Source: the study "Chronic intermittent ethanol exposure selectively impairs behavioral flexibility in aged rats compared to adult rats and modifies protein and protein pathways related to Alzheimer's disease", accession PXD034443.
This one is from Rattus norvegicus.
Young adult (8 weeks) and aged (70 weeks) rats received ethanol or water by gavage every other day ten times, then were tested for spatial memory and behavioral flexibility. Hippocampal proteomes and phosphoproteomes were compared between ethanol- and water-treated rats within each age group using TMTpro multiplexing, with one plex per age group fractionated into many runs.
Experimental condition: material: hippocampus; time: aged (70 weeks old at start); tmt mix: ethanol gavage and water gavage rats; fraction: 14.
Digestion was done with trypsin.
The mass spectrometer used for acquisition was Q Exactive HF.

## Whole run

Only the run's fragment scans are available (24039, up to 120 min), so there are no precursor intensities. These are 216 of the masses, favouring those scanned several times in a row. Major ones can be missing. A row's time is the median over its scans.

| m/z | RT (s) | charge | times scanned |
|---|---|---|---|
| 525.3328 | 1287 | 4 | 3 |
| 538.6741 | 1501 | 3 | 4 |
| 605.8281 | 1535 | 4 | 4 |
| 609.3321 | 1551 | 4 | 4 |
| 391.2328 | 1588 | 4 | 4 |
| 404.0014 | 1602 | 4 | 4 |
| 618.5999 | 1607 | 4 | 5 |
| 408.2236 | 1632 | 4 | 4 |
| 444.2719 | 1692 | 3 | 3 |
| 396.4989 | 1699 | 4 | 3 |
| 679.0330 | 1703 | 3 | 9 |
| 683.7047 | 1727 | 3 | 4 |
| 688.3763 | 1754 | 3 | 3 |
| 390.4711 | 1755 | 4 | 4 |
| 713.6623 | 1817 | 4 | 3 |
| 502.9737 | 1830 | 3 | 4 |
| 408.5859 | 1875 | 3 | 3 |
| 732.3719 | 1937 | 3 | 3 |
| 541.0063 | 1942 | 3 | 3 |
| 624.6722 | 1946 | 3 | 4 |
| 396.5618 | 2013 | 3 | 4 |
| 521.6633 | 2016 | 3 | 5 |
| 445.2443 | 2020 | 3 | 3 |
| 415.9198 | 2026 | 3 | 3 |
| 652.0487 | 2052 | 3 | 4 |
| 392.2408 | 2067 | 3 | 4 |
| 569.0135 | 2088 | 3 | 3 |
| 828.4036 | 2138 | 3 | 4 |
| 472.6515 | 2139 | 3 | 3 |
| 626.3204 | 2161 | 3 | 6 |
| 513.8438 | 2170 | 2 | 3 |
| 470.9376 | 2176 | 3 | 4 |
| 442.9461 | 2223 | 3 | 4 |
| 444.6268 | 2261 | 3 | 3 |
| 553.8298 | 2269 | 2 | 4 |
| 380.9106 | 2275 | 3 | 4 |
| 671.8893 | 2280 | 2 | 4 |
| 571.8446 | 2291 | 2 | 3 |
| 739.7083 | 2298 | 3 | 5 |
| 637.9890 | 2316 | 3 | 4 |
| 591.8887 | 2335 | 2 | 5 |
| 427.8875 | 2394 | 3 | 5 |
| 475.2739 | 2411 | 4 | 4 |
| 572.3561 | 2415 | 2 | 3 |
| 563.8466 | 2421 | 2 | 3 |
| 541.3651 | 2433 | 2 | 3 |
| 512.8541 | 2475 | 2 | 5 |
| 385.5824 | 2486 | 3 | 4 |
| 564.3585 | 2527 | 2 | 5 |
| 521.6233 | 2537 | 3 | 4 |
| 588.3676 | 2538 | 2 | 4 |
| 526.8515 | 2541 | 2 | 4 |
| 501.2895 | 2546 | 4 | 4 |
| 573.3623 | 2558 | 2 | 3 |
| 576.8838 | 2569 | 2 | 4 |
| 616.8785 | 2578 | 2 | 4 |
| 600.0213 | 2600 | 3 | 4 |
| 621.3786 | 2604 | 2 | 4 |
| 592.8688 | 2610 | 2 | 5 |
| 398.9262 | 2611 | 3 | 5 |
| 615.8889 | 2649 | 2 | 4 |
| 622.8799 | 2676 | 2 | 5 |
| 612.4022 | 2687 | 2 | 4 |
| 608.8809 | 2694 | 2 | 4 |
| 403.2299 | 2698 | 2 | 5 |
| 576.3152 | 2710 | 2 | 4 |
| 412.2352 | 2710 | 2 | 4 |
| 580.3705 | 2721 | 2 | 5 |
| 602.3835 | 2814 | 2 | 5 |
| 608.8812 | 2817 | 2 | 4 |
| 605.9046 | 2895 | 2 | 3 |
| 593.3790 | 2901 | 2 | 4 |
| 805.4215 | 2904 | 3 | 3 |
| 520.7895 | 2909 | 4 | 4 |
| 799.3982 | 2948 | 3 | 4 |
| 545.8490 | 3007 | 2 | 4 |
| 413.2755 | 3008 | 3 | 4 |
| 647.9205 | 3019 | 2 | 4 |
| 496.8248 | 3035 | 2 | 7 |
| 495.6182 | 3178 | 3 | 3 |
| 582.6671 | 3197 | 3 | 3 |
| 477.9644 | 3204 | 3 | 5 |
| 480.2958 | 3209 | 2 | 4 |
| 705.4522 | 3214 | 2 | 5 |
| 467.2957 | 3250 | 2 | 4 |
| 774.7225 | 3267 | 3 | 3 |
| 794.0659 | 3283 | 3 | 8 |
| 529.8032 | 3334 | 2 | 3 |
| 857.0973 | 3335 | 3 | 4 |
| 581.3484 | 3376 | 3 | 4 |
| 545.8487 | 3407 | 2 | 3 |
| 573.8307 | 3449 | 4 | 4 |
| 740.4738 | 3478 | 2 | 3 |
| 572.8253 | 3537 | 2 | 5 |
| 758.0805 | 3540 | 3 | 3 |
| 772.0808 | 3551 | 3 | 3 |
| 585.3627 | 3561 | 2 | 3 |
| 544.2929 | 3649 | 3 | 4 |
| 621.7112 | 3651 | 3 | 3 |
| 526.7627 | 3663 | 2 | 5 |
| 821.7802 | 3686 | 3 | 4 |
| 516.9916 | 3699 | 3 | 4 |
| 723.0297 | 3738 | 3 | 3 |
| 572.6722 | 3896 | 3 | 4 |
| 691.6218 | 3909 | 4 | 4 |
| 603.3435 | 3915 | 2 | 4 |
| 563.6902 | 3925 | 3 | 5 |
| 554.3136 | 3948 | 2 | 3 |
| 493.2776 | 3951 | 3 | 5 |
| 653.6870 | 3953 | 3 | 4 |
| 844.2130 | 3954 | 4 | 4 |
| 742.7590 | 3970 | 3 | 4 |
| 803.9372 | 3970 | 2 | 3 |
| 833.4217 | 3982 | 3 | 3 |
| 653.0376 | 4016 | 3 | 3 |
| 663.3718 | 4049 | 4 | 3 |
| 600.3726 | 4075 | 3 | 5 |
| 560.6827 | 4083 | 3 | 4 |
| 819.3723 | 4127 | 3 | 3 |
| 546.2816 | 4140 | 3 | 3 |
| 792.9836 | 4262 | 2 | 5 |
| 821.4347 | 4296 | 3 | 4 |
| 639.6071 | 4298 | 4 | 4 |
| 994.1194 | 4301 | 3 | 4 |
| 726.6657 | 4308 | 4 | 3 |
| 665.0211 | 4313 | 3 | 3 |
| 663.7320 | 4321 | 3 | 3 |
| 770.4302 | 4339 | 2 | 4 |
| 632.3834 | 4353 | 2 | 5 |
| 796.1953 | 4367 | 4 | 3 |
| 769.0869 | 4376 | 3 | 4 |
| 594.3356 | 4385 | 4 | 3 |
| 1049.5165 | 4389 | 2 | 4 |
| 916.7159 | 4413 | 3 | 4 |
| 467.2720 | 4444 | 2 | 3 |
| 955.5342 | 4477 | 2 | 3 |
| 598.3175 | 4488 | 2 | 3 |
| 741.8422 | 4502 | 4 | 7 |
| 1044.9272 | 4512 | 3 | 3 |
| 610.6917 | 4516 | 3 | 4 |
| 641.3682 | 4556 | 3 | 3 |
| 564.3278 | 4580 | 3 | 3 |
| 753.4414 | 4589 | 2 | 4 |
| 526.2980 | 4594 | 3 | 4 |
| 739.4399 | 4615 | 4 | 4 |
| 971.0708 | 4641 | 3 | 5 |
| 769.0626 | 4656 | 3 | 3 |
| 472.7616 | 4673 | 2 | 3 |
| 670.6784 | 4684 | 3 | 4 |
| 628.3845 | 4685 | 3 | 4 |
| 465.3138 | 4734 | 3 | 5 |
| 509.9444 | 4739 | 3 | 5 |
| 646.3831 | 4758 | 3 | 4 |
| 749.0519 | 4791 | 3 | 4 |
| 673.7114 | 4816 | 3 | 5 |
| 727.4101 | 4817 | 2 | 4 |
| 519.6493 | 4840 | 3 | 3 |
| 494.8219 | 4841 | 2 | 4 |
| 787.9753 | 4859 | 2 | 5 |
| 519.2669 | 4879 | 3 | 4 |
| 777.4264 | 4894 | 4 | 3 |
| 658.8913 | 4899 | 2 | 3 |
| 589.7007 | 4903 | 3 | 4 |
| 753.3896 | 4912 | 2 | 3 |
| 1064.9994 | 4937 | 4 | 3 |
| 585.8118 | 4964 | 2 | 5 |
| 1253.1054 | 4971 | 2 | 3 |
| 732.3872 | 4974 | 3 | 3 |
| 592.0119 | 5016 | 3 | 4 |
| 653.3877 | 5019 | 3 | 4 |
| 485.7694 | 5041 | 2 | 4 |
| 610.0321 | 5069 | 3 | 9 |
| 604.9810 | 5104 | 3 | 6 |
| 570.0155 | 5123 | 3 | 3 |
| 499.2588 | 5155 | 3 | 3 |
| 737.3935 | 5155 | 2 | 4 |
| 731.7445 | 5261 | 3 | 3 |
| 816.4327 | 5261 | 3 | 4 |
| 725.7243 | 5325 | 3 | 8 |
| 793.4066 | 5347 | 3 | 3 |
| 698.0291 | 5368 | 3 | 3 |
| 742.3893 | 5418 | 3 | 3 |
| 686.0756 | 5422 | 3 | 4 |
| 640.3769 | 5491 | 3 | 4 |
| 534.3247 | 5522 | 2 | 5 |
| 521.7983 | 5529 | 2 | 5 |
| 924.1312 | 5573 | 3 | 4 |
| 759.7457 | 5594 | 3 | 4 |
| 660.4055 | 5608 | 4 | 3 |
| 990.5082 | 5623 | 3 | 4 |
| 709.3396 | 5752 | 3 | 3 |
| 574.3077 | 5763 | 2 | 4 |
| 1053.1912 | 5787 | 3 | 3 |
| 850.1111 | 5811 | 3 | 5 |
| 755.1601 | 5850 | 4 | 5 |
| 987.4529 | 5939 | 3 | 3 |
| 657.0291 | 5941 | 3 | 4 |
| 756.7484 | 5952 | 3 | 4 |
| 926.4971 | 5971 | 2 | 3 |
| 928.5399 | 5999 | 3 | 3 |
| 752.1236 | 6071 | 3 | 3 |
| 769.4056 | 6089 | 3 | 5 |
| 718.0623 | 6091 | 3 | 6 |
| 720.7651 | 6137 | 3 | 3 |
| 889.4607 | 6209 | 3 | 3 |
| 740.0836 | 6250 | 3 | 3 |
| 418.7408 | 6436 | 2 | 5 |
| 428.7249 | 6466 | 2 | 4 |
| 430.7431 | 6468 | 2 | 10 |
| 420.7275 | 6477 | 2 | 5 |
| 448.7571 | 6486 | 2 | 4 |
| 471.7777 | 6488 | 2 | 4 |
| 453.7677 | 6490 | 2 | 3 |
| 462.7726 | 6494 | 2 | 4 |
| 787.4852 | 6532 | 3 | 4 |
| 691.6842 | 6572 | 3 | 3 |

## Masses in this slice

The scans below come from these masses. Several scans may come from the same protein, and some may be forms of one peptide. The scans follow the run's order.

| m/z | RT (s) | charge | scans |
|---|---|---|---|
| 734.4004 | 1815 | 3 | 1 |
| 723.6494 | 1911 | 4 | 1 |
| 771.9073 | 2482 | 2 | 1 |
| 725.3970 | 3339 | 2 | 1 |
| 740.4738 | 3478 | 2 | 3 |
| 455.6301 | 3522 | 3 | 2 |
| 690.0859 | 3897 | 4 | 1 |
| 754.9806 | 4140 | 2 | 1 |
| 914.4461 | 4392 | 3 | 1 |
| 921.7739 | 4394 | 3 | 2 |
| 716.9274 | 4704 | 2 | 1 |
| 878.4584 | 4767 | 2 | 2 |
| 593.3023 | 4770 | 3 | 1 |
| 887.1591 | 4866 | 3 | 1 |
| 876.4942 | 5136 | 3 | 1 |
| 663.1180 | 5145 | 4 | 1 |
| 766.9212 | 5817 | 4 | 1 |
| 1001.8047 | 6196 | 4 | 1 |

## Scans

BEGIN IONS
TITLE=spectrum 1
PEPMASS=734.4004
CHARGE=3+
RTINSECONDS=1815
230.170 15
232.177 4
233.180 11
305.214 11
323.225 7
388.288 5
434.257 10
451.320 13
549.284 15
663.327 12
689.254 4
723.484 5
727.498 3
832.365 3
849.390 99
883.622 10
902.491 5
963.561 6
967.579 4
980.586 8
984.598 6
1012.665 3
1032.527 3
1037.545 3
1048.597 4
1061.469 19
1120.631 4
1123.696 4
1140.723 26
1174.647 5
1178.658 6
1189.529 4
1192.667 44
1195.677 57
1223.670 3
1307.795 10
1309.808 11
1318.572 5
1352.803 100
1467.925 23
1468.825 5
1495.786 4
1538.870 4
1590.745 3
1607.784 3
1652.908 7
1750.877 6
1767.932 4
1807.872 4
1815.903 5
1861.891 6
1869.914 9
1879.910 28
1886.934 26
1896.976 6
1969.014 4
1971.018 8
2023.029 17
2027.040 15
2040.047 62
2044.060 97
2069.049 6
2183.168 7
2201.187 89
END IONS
Hits:
1. [+304.2071]-EN[+0.9840]NADPDQEK[+304.2071]K[+304.2071] (prob. 98%)
Source protein: Kinesin-like protein KIF21A (Kif21a, D3ZCG2)
Identified fragments:
m/z 305.214: intact tag
m/z 434.257: b(1)
m/z 451.320: y(1)
m/z 549.284: b(2)
m/z 663.327: b(3)
m/z 832.365: b(5)-NH3
m/z 849.390: b(5)
m/z 883.622: y(2)
m/z 902.491: int(PDQEK[+304.2071])
m/z 1012.665: y(3)
m/z 1061.469: b(7)
m/z 1123.696: y(4)-NH3
m/z 1140.723: y(4)
m/z 1189.529: b(8)
m/z 1318.572: b(9)
m/z 1352.803: y(6)
m/z 1538.870: y(8)
m/z 1652.908: y(9)
m/z 1750.877: b(10)
m/z 1767.932: y(10)
m/z 2201.187: p

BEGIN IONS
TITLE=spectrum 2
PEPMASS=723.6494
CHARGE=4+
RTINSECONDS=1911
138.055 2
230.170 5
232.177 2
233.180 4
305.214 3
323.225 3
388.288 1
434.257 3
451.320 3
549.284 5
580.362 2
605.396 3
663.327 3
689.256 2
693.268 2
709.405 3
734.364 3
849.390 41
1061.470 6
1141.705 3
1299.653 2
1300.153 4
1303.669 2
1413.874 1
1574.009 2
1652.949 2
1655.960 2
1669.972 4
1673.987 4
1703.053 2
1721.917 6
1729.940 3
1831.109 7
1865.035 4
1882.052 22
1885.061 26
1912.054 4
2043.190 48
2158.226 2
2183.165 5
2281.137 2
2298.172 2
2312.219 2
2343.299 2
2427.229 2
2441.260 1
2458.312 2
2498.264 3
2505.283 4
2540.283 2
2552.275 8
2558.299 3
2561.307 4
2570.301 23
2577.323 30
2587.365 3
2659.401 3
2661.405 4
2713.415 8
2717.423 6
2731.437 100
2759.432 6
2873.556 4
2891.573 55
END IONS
Against scan 1, the neutral mass is about 690.39 Da heavier. Shared peaks include that scan's b(1), b(2), b(3), b(5), b(7) and y(1). Moved by the same mass: that scan's b(10) to 2441.260 (b(13) here), y(2) to 1574.009 (y(5) here), y(3) to 1703.053 (y(6) here), y(4) to 1831.109 (y(7) here), y(6) to 2043.190 (y(9) here).
Hits:
1. [+304.2071]-EN[+0.9840]NADPDQEK[+304.2071]K[+304.2071]EEK[+304.2071] (prob. 98%)
Source protein: Kinesin-like protein KIF21A (Kif21a, D3ZCG2)
Identified fragments:
m/z 305.214: intact tag
m/z 434.257: b(1)
m/z 451.320: y(1)
m/z 549.284: b(2)
m/z 580.362: y(2)
m/z 663.327: b(3)
m/z 709.405: y(3)
m/z 734.364: b(4)
m/z 849.390: b(5)
m/z 1061.470: b(7)
m/z 1141.705: y(4)
m/z 1574.009: y(5)
m/z 1703.053: y(6)
m/z 1831.109: y(7)
m/z 2043.190: y(9)
m/z 2158.226: y(10)
m/z 2183.165: b(11)
m/z 2312.219: b(12)
m/z 2343.299: y(12)
m/z 2441.260: b(13)
m/z 2458.312: y(13)
m/z 2891.573: p

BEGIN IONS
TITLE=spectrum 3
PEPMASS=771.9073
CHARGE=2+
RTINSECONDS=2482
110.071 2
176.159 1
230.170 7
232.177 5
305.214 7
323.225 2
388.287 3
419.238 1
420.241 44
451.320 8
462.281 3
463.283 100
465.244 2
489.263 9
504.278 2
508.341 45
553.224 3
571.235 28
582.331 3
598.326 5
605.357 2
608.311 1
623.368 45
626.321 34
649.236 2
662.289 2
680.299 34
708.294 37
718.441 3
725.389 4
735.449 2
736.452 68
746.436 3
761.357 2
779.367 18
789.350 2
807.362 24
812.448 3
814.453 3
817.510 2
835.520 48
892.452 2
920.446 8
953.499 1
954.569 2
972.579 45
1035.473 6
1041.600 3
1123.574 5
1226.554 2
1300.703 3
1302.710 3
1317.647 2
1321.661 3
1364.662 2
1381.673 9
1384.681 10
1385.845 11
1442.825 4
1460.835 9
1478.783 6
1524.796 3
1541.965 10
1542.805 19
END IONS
Hits:
1. [+304.2071]-DC[+47.9847]HVIDGK[+304.2071] (prob. 90%)
Source protein: Tubulin polymerization-promoting protein (Tppp, D3ZQL7)
Identified fragments:
m/z 110.071: immonium H
m/z 305.214: intact tag
m/z 420.241: b(1)
m/z 451.320: y(1)
m/z 465.244: int(HVID)
m/z 508.341: y(2)
m/z 553.224: b(2)-H2O
m/z 571.235: b(2)
m/z 605.357: y(3)-H2O
m/z 623.368: y(3)
m/z 680.299: a(3)
m/z 708.294: b(3)
m/z 718.441: y(4)-H2O
m/z 736.452: y(4)
m/z 779.367: a(4)
m/z 789.350: b(4)-H2O
m/z 807.362: b(4)
m/z 817.510: y(5)-H2O
m/z 835.520: y(5)
m/z 892.452: a(5)
m/z 920.446: b(5)
m/z 954.569: y(6)-H2O
m/z 972.579: y(6)
m/z 1035.473: b(6)
m/z 1123.574: y(7)
m/z 1542.805: p

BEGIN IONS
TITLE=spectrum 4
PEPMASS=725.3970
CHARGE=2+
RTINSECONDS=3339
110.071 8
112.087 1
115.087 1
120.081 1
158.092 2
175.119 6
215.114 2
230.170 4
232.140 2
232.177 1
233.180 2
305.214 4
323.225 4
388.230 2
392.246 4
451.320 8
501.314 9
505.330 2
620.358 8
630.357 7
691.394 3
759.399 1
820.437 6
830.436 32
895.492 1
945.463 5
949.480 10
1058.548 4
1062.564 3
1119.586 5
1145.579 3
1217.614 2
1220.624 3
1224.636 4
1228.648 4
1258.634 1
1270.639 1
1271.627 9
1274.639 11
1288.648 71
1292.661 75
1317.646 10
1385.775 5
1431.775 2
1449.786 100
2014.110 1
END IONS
Hits:
1. [+304.2071]-SIDAEELGVGR (prob. 99%)
Source protein: Small G protein signaling modulator 2 (Sgsm2, A0A0U1RS33)
Identified fragments:
m/z 112.087: immonium R-NH3
m/z 158.092: y(1)-NH3
m/z 175.119: y(1)
m/z 215.114: y(2)-NH3
m/z 232.140: y(2)
m/z 305.214: intact tag
m/z 388.230: y(4)
m/z 392.246: b(1)
m/z 501.314: y(5)
m/z 505.330: b(2)
m/z 620.358: b(3)
m/z 630.357: y(6)
m/z 691.394: b(4)
m/z 759.399: y(7)
m/z 820.437: b(5)
m/z 830.436: y(8)
m/z 945.463: y(9)
m/z 949.480: b(6)
m/z 1058.548: y(10)
m/z 1062.564: b(7)
m/z 1119.586: b(8)
m/z 1449.786: p

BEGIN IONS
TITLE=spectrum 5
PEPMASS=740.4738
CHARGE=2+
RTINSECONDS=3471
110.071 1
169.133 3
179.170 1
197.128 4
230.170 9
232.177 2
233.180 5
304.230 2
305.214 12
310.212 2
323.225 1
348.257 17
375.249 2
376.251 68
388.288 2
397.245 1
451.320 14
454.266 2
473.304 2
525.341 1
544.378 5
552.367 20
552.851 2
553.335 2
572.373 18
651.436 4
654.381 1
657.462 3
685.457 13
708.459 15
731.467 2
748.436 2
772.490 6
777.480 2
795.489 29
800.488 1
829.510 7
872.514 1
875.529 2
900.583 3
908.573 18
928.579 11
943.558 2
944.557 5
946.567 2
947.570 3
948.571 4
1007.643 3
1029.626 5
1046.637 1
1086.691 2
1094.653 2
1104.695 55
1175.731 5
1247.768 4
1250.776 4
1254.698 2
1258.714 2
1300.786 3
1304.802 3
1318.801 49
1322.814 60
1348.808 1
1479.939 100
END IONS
Hits:
1. [+304.2071]-APVISGVTK[+304.2071] (prob. 99%)
Source protein: Tubulin polymerization-promoting protein (Tppp, D3ZQL7)
Identified fragments:
m/z 169.133: int(PV-CO)
m/z 197.128: int(PV)
m/z 305.214: intact tag
m/z 310.212: int(PVI)
m/z 348.257: a(1)
m/z 376.251: b(1)
m/z 397.245: int(PVIS)
m/z 451.320: y(1)
m/z 454.266: int(PVISG)
m/z 473.304: b(2)
m/z 544.378: a(3)
m/z 552.367: y(2)
m/z 552.851: y(8)(2+)
m/z 553.335: int(PVISGV)
m/z 572.373: b(3)
m/z 651.436: y(3)
m/z 657.462: a(4)
m/z 685.457: b(4)
m/z 708.459: y(4)
m/z 731.467: p-H2O(2+)
m/z 772.490: b(5)
m/z 777.480: y(5)-H2O
m/z 795.489: y(5)
m/z 829.510: b(6)
m/z 900.583: a(7)
m/z 908.573: y(6)
m/z 928.579: b(7)
m/z 1007.643: y(7)
m/z 1029.626: b(8)
m/z 1086.691: y(8)-H2O
m/z 1104.695: y(8)
m/z 1479.939: p

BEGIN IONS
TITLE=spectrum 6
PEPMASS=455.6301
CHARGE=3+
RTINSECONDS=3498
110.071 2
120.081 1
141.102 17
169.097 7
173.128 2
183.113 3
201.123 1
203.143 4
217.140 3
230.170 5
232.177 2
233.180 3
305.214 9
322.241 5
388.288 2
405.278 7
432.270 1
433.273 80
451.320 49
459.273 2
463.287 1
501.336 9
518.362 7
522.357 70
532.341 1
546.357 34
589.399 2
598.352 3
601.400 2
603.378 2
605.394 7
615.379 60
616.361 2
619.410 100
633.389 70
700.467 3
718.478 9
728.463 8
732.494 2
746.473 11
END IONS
Hits:
1. [+304.2071]-QISLPAK[+304.2071] (prob. 99%)
Source protein: Mitochondrial glutamate carrier 1 (Slc25a22, A0A0G2K5L2)
Identified fragments:
m/z 141.102: int(PA-CO)
m/z 169.097: int(PA)
m/z 173.128: int(IS-CO)
m/z 183.113: int(IS-H2O)
m/z 201.123: int(IS)
m/z 305.214: intact tag
m/z 405.278: a(1)
m/z 433.273: b(1)
m/z 451.320: y(1)
m/z 518.362: a(2)
m/z 522.357: y(2)
m/z 546.357: b(2)
m/z 601.400: y(3)-H2O
m/z 605.394: a(3)
m/z 615.379: b(3)-H2O
m/z 616.361: b(3)-NH3
m/z 619.410: y(3)
m/z 633.389: b(3)
m/z 718.478: a(4)
m/z 728.463: b(4)-H2O
m/z 732.494: y(4)
m/z 746.473: b(4)

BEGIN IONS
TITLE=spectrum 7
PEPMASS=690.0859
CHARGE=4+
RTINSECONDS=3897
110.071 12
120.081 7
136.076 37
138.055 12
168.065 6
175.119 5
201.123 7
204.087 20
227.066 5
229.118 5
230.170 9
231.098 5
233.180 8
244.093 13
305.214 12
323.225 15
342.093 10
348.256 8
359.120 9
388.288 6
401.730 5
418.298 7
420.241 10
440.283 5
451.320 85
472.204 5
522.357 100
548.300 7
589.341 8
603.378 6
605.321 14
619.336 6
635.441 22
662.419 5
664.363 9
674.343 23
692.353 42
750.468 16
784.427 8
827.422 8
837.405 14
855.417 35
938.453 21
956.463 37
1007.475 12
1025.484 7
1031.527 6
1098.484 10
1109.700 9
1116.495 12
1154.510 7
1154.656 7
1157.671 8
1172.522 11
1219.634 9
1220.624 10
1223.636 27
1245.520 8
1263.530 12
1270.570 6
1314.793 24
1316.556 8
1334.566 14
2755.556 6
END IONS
Hits:
1. [+304.2071]-DQGSYTC[+57.0215]M[+15.9949]ASTELDQDLAK[+304.2071] (prob. 99%)
Source protein: Neurofascin (Nfasc, P97685)
Identified fragments:
m/z 136.076: immonium Y
m/z 201.123: int(LD-CO)
m/z 229.118: int(LD)
m/z 231.098: int(TE)
m/z 244.093: int(DQ)
m/z 305.214: intact tag
m/z 359.120: int(DQD)
m/z 420.241: b(1)
m/z 451.320: y(1)
m/z 472.204: int(LDQD)
m/z 522.357: y(2)
m/z 548.300: b(2)
m/z 605.321: b(3)
m/z 635.441: y(3)
m/z 664.363: a(4)
m/z 674.343: b(4)-H2O
m/z 692.353: b(4)
m/z 750.468: y(4)
m/z 827.422: a(5)
m/z 837.405: b(5)-H2O
m/z 855.417: b(5)
m/z 938.453: b(6)-H2O
m/z 956.463: b(6)
m/z 1098.484: b(7)-H2O
m/z 1116.495: b(7)
m/z 1245.520: b(8)-H2O
m/z 1263.530: b(8)
m/z 1270.570: b(9)-CH4SO
m/z 1316.556: b(9)-H2O
m/z 1334.566: b(9)

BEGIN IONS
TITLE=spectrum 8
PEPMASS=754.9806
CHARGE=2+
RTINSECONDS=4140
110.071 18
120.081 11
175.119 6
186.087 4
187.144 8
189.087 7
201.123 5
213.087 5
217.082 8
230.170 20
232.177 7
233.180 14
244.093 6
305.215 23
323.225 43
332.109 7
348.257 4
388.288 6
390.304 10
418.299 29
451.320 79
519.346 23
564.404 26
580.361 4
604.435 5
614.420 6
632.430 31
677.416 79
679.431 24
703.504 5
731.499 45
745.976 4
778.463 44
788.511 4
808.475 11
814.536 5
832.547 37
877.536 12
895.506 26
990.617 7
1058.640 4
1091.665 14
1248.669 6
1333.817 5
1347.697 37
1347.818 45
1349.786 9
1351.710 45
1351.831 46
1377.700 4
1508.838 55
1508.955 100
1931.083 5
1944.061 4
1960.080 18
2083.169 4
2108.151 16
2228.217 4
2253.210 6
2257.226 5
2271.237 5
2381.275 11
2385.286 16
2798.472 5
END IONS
Hits:
1. [+304.2071]-LTLVTPEK[+304.2071] (prob. 99%)
Source protein: Mitochondrial glutamate carrier 1 (Slc25a22, A0A0G2K5L2) (or a close relative)
Identified fragments:
m/z 305.215: intact tag
m/z 390.304: a(1)
m/z 418.299: b(1)
m/z 451.320: y(1)
m/z 519.346: b(2)
m/z 580.361: y(2)
m/z 604.435: a(3)
m/z 614.420: b(3)-H2O
m/z 632.430: b(3)
m/z 677.416: y(3)
m/z 703.504: a(4)
m/z 731.499: b(4)
m/z 745.976: p-H2O(2+)
m/z 778.463: y(4)
m/z 814.536: b(5)-H2O
m/z 832.547: b(5)
m/z 877.536: y(5)
m/z 990.617: y(6)
m/z 1058.640: b(7)
m/z 1091.665: y(7)
m/z 1508.955: p

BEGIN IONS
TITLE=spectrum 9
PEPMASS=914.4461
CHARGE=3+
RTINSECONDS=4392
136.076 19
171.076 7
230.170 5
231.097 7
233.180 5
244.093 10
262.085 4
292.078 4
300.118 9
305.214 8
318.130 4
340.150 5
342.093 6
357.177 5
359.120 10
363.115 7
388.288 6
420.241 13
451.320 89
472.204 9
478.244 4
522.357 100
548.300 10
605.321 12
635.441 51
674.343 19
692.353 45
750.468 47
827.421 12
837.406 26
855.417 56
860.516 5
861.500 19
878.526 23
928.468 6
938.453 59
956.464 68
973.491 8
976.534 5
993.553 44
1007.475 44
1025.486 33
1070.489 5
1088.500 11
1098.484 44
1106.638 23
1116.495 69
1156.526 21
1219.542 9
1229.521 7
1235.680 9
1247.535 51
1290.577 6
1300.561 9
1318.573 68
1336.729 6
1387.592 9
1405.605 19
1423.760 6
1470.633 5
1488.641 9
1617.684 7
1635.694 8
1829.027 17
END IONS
Compared with scan 7, this peptide measures about 16.00 Da lighter. The peaks in common include that scan's b(4), b(5), b(6), b(7), y(1), y(2), y(3) and y(4). Moved by the same mass: that scan's b(8) to 1247.535, b(9) to 1318.573.
Hits:
1. [+304.2071]-DQGSYTC[+57.0215]MASTELDQDLAK[+304.2071] (prob. 99%)
Source protein: Neurofascin (Nfasc, P97685)
Identified fragments:
m/z 136.076: immonium Y
m/z 231.097: int(TE)
m/z 244.093: int(DQ)
m/z 262.085: int(TC[+57.0215])
m/z 292.078: int(C[+57.0215]M)
m/z 300.118: int(STE-H2O)
m/z 305.214: intact tag
m/z 318.130: int(STE)
m/z 357.177: int(LDQ)
m/z 359.120: int(DQD)
m/z 363.115: int(C[+57.0215]MA)
m/z 420.241: b(1)
m/z 451.320: y(1)
m/z 472.204: int(LDQD)
m/z 522.357: y(2)
m/z 548.300: b(2)
m/z 605.321: b(3)
m/z 635.441: y(3)
m/z 674.343: b(4)-H2O
m/z 692.353: b(4)
m/z 750.468: y(4)
m/z 827.421: a(5)
m/z 837.406: b(5)-H2O
m/z 855.417: b(5)
m/z 860.516: y(5)-H2O
m/z 861.500: y(5)-NH3
m/z 878.526: y(5)
m/z 928.468: a(6)
m/z 938.453: b(6)-H2O
m/z 956.464: b(6)
m/z 976.534: y(6)-NH3
m/z 993.553: y(6)
m/z 1025.486: y(15)(2+)
m/z 1088.500: a(7)
m/z 1098.484: b(7)-H2O
m/z 1106.638: y(7)
m/z 1116.495: b(7)
m/z 1219.542: a(8)
m/z 1229.521: b(8)-H2O
m/z 1235.680: y(8)
m/z 1247.535: b(8)
m/z 1290.577: a(9)
m/z 1300.561: b(9)-H2O
m/z 1318.573: b(9)
m/z 1336.729: y(9)
m/z 1387.592: b(10)-H2O
m/z 1405.605: b(10)
m/z 1423.760: y(10)
m/z 1488.641: b(11)-H2O
m/z 1617.684: b(12)-H2O
m/z 1635.694: b(12)

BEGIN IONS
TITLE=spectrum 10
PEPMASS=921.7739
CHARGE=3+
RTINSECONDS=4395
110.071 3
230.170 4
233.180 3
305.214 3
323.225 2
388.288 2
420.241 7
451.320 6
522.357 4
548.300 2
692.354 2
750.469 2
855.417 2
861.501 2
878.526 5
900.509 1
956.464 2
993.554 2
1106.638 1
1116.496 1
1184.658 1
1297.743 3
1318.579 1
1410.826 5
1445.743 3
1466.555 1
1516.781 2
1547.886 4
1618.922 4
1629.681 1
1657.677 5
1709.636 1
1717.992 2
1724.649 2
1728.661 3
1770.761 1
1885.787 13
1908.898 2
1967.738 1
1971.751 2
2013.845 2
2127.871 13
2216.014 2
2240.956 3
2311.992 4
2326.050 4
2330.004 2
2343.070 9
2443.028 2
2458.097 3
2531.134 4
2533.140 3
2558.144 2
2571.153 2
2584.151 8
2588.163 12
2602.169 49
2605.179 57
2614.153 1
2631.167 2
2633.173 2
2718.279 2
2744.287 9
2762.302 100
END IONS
Hits: none found

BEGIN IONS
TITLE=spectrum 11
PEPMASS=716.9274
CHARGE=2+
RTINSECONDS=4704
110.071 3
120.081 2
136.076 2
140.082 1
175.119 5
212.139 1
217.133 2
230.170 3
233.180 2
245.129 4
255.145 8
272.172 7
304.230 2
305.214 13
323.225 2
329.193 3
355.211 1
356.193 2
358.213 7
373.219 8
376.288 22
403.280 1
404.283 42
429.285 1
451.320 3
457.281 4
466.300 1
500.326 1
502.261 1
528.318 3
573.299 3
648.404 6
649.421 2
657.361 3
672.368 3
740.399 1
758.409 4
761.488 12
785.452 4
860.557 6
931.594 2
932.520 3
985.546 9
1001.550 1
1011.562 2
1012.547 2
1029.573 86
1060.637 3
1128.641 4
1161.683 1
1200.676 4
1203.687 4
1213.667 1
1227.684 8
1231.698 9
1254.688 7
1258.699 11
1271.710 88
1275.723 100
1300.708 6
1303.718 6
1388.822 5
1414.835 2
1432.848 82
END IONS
Hits:
1. [+304.2071]-VPFLVAETPR (prob. 99%)
Source protein: 5'-AMP-activated protein kinase catalytic subunit alpha-1 (Prkaa1, P54645)
Identified fragments:
m/z 120.081: immonium F
m/z 175.119: y(1)
m/z 255.145: y(2)-NH3
m/z 272.172: y(2)
m/z 305.214: intact tag
m/z 355.211: y(3)-H2O
m/z 356.193: y(3)-NH3
m/z 358.213: int(PFL)
m/z 373.219: y(3)
m/z 376.288: a(1)
m/z 404.283: b(1)
m/z 457.281: int(PFLV)
m/z 502.261: y(4)
m/z 528.318: int(PFLVA)
m/z 573.299: y(5)
m/z 648.404: b(3)
m/z 657.361: int(PFLVAE)
m/z 672.368: y(6)
m/z 761.488: b(4)
m/z 785.452: y(7)
m/z 860.557: b(5)
m/z 931.594: b(6)
m/z 932.520: y(8)
m/z 1011.562: y(9)-H2O
m/z 1012.547: y(9)-NH3
m/z 1029.573: y(9)
m/z 1060.637: b(7)
m/z 1161.683: b(8)
m/z 1432.848: p

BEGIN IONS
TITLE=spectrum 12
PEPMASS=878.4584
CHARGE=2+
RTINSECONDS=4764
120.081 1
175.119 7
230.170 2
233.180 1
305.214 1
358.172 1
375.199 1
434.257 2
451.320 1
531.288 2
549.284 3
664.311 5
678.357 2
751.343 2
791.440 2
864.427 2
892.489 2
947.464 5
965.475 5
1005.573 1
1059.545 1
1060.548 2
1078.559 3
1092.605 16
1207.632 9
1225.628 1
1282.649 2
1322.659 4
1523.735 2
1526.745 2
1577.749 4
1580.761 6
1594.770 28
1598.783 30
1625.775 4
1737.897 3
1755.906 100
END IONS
Hits:
1. [+304.2071]-EDDSLTIFGVAER (prob. 99%)
Source protein: Neurofascin (Nfasc, P97685)
Identified fragments:
m/z 120.081: immonium F
m/z 175.119: y(1)
m/z 305.214: intact tag
m/z 358.172: y(3)-NH3
m/z 375.199: y(3)
m/z 434.257: b(1)
m/z 531.288: y(5)
m/z 549.284: b(2)
m/z 664.311: b(3)
m/z 678.357: y(6)
m/z 751.343: b(4)
m/z 791.440: y(7)
m/z 864.427: b(5)
m/z 892.489: y(8)
m/z 947.464: b(6)-H2O
m/z 965.475: b(6)
m/z 1005.573: y(9)
m/z 1060.548: b(7)-H2O
m/z 1078.559: b(7)
m/z 1092.605: y(10)
m/z 1207.632: y(11)
m/z 1225.628: b(8)
m/z 1282.649: b(9)
m/z 1322.659: y(12)
m/z 1755.906: p

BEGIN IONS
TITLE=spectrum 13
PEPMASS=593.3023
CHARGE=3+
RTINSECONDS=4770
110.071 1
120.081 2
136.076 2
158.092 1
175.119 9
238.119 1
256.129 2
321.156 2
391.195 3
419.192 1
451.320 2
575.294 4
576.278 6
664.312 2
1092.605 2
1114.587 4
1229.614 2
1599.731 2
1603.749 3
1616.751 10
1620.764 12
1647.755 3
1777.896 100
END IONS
Hits:
1. [+304.2071]-EDDSLTIFGVAER plus a sodium ion in place of a proton (+21.982 Da), site not determined (prob. 40%)
Source protein: Neurofascin (Nfasc, P97685), if the peptide is right
Identified fragments:
m/z 120.081: immonium F
m/z 158.092: y(1)-NH3
m/z 175.119: y(1)
m/z 664.312: y(12)-NH3(2+)
m/z 1092.605: y(10)
m/z 1229.614: y(11)
m/z 1603.749: b(12)
m/z 1777.896: p

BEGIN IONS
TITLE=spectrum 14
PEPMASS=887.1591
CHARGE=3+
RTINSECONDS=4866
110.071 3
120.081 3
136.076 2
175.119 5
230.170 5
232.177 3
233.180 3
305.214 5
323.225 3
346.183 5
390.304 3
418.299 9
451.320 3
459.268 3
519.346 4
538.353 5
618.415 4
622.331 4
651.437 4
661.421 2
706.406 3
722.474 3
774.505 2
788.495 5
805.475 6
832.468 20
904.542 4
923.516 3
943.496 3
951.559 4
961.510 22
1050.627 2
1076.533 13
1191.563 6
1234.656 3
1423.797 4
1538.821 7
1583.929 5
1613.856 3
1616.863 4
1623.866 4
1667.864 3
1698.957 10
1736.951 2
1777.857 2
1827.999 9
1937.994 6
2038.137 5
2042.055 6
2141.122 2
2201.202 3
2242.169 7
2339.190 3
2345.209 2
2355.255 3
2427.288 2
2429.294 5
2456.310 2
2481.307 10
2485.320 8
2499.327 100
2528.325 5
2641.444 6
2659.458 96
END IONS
Hits:
1. [+304.2071]-LTVSW[+31.9898]LK[+304.2071]DDEPLYIGNR (prob. 90%)
Source protein: Neurofascin (Nfasc, P97685)
Identified fragments:
m/z 136.076: immonium Y
m/z 175.119: y(1)
m/z 305.214: intact tag
m/z 346.183: y(3)
m/z 390.304: a(1)
m/z 418.299: b(1)
m/z 459.268: y(4)
m/z 519.346: b(2)
m/z 618.415: b(3)
m/z 622.331: y(5)
m/z 661.421: int(LK[+304.2071]D)
m/z 832.468: y(7)
m/z 923.516: b(5)
m/z 943.496: y(8)-H2O
m/z 961.510: y(8)
m/z 1076.533: y(9)
m/z 1191.563: y(10)
m/z 1234.656: b(16)-NH3(2+)
m/z 1583.929: b(8)
m/z 1623.866: y(11)
m/z 1698.957: b(9)
m/z 1736.951: y(12)
m/z 1827.999: b(10)
m/z 1937.994: y(13)-NH3
m/z 2038.137: b(12)
m/z 2042.055: y(14)
m/z 2141.122: y(15)
m/z 2201.202: b(13)
m/z 2242.169: y(16)
m/z 2659.458: p

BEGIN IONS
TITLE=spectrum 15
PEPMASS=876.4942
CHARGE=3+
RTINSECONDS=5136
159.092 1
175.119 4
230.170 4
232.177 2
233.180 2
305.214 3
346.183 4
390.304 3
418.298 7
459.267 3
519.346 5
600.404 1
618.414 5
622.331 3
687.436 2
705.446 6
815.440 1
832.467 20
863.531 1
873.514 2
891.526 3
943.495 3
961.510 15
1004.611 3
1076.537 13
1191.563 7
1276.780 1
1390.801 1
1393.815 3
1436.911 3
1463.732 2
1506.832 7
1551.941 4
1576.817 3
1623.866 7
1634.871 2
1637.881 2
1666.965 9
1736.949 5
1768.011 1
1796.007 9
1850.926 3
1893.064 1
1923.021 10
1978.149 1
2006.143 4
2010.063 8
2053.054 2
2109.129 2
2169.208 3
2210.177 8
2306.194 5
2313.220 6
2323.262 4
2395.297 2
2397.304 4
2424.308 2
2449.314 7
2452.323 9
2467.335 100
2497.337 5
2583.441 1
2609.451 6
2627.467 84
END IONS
Compared with scan 14, this peptide measures about 31.99 Da lighter. Recurring here: scan 14's y(4), y(5), y(7), y(8), y(9), y(10), y(11) and y(12). Shifted by that mass: scan 14's b(5) to 891.526, b(8) to 1551.941, b(9) to 1666.965, b(10) to 1796.007, b(12) to 2006.143.
Hits:
1. [+304.2071]-LTVSWLK[+304.2071]DDEPLYIGNR (prob. 99%)
Source protein: Neurofascin (Nfasc, P97685)
Identified fragments:
m/z 159.092: immonium W
m/z 175.119: y(1)
m/z 305.214: intact tag
m/z 346.183: y(3)
m/z 390.304: a(1)
m/z 418.298: b(1)
m/z 459.267: y(4)
m/z 519.346: b(2)
m/z 600.404: b(3)-H2O
m/z 618.414: b(3)
m/z 622.331: y(5)
m/z 687.436: b(4)-H2O
m/z 705.446: b(4)
m/z 815.440: y(7)-NH3
m/z 832.467: y(7)
m/z 863.531: a(5)
m/z 873.514: b(5)-H2O
m/z 891.526: b(5)
m/z 943.495: y(8)-H2O
m/z 961.510: y(8)
m/z 1004.611: b(6)
m/z 1076.537: y(9)
m/z 1191.563: y(10)
m/z 1436.911: b(7)
m/z 1551.941: b(8)
m/z 1623.866: y(11)
m/z 1666.965: b(9)
m/z 1736.949: y(12)
m/z 1768.011: a(10)
m/z 1796.007: b(10)
m/z 1893.064: b(11)
m/z 1923.021: y(13)
m/z 1978.149: a(12)
m/z 2006.143: b(12)
m/z 2010.063: y(14)
m/z 2109.129: y(15)
m/z 2169.208: b(13)
m/z 2210.177: y(16)
m/z 2627.467: p

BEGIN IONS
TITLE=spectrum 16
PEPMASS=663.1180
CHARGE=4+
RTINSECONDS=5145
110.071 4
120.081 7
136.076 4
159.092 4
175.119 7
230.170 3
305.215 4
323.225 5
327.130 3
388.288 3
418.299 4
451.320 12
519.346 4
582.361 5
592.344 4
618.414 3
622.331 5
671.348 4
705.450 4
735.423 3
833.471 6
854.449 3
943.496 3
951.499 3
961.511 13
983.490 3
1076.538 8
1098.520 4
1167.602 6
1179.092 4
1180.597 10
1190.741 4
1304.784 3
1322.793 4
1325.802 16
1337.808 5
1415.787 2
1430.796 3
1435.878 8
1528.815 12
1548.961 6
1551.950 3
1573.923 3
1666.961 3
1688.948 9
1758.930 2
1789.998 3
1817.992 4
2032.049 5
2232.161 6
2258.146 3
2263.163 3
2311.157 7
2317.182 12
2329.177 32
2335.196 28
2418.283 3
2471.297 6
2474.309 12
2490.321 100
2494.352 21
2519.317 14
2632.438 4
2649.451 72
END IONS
Against scan 15, this peptide measures about 21.98 Da heavier. Recurring here: scan 15's b(1), b(2), b(3), b(4), y(1), y(5), y(8) and y(9). Moved by the same mass: scan 15's b(8) to 1573.923, b(9) to 1688.948, b(10) to 1817.992, y(12) to 1758.930, y(14) to 2032.049.
Hits:
1. [+304.2071]-LTVSWLK[+304.2071]DDEPLYIGNR with a sodium ion in place of a proton (+21.982 Da); the site is not settled (prob. 90%)
Source protein: Neurofascin (Nfasc, P97685)
Identified fragments:
m/z 136.076: immonium Y
m/z 159.092: immonium W
m/z 175.119: y(1)
m/z 305.215: intact tag
m/z 418.299: b(1)
m/z 519.346: b(2)
m/z 618.414: b(3)
m/z 622.331: y(5)
m/z 705.450: b(4)
m/z 943.496: y(8)-H2O
m/z 961.511: y(8)
m/z 1076.538: y(9)
m/z 1573.923: b(8)
m/z 1688.948: b(9)
m/z 1758.930: y(12)
m/z 1789.998: a(10)
m/z 1817.992: b(10)
m/z 2032.049: y(14)
m/z 2232.161: y(16)
m/z 2649.451: p

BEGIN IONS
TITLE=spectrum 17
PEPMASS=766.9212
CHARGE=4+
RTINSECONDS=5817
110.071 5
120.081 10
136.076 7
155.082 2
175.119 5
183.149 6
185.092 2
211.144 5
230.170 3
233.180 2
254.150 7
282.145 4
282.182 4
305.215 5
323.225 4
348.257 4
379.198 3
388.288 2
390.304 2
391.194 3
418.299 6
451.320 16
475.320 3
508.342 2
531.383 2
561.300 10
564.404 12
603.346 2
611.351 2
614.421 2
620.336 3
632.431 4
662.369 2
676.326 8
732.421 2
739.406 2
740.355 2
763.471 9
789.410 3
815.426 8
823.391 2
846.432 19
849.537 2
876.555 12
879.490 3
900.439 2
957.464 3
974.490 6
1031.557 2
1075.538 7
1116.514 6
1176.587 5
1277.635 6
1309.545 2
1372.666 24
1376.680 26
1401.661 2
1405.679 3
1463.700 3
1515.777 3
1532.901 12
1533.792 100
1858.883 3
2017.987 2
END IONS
Hits: not identified

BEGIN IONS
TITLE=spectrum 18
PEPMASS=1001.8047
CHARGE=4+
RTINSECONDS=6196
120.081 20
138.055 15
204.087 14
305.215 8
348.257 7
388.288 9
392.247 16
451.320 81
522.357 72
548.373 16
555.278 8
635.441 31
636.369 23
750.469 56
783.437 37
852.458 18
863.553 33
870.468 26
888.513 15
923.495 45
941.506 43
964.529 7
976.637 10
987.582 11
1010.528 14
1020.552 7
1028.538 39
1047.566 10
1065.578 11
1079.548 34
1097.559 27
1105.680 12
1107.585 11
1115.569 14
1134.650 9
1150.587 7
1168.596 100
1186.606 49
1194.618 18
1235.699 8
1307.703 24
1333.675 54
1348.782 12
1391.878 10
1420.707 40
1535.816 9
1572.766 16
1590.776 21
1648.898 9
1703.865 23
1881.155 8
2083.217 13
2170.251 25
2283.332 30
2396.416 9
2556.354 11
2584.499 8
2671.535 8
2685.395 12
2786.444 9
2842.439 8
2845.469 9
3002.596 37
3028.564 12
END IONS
Hits:
1. [+304.2071]-SPFFSASSAFSSTILSSDK[+304.2071]ETIEIIDLAK[+304.2071] (prob. 99%)
Source protein: Kinesin-like protein KIF21A (Kif21a, D3ZCG2)
Identified fragments:
m/z 120.081: immonium F
m/z 305.215: intact tag
m/z 392.247: b(1)
m/z 451.320: y(1)
m/z 522.357: y(2)
m/z 635.441: y(3)
m/z 636.369: b(3)
m/z 750.469: y(4)
m/z 783.437: b(4)
m/z 852.458: b(5)-H2O
m/z 863.553: y(5)
m/z 870.468: b(5)
m/z 923.495: b(6)-H2O
m/z 941.506: b(6)
m/z 976.637: y(6)
m/z 1010.528: b(7)-H2O
m/z 1028.538: b(7)
m/z 1097.559: b(8)-H2O
m/z 1105.680: y(7)
m/z 1115.569: b(8)
m/z 1168.596: b(9)-H2O
m/z 1186.606: b(9)
m/z 1333.675: b(10)
m/z 1420.707: b(11)
m/z 1590.776: b(13)-H2O
m/z 1703.865: b(14)-H2O
m/z 1881.155: y(11)
m/z 2083.217: y(13)
m/z 2170.251: y(14)
m/z 2283.332: y(15)
m/z 2396.416: y(16)
m/z 2556.354: b(19)
m/z 2584.499: y(18)
m/z 2671.535: y(19)
m/z 2685.395: b(20)
m/z 2786.444: b(21)
m/z 3028.564: b(23)

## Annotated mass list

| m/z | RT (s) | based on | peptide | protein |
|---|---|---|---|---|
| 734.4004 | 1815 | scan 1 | [+304.2071]-EN[+0.9840]NADPDQEK[+304.2071]K[+304.2071] | Kif21a |
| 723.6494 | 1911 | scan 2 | [+304.2071]-EN[+0.9840]NADPDQEK[+304.2071]K[+304.2071]EEK[+304.2071] | Kif21a |
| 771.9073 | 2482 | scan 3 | [+304.2071]-DC[+47.9847]HVIDGK[+304.2071] | Tppp |
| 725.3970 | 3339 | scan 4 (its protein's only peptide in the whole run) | [+304.2071]-SIDAEELGVGR | Sgsm2 (rests on one peptide) |
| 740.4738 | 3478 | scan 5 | [+304.2071]-APVISGVTK[+304.2071] | Tppp |
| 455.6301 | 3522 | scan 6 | [+304.2071]-QISLPAK[+304.2071] | Slc25a22 |
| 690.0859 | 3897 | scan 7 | [+304.2071]-DQGSYTC[+57.0215]M[+15.9949]ASTELDQDLAK[+304.2071] | Nfasc |
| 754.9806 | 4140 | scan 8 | [+304.2071]-LTLVTPEK[+304.2071] | Slc25a22 (or a close relative) |
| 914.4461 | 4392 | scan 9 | [+304.2071]-DQGSYTC[+57.0215]MASTELDQDLAK[+304.2071] | Nfasc |
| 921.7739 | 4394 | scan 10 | no label | - |
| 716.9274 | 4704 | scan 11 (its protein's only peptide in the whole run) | [+304.2071]-VPFLVAETPR | Prkaa1 (rests on one peptide) |
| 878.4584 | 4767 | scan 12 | [+304.2071]-EDDSLTIFGVAER | Nfasc |
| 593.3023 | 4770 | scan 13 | [+304.2071]-EDDSLTIFGVAER and a sodium ion in place of a proton (+21.982 Da), position not fixed by the fragments (only a guess) | Nfasc, if the peptide is right |
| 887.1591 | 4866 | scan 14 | [+304.2071]-LTVSW[+31.9898]LK[+304.2071]DDEPLYIGNR | Nfasc |
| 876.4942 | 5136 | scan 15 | [+304.2071]-LTVSWLK[+304.2071]DDEPLYIGNR | Nfasc |
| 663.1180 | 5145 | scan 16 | [+304.2071]-LTVSWLK[+304.2071]DDEPLYIGNR + a sodium ion in place of a proton (+21.982 Da) (site open) | Nfasc |
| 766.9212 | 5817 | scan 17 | no label | - |
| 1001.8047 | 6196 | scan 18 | [+304.2071]-SPFFSASSAFSSTILSSDK[+304.2071]ETIEIIDLAK[+304.2071] | Kif21a |

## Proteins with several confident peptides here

- Scans 1, 2 and 18: 3 peptides of Kinesin-like protein KIF21A (Kif21a, D3ZCG2). These scans cover residues 514-542 and 576-589 of its 1672 residues.
- Scans 3 and 5: 2 peptides of Tubulin polymerization-promoting protein (Tppp, D3ZQL7). These scans cover residues 81-88 and 147-155 of its 218 residues.
- Scans 6 and 8: 2 peptides of Mitochondrial glutamate carrier 1 (Slc25a22, A0A0G2K5L2). These scans cover residues 5-11 and 73-80 of its 323 residues. 1 of the peptides could also come from a close relative.
- Scans 7, 9, 12, 14, 15 and 16: 3 peptides of Neurofascin (Nfasc, P97685). These scans cover residues 553-569 and 573-604 of its 1240 residues. Scan 13 may belong here too.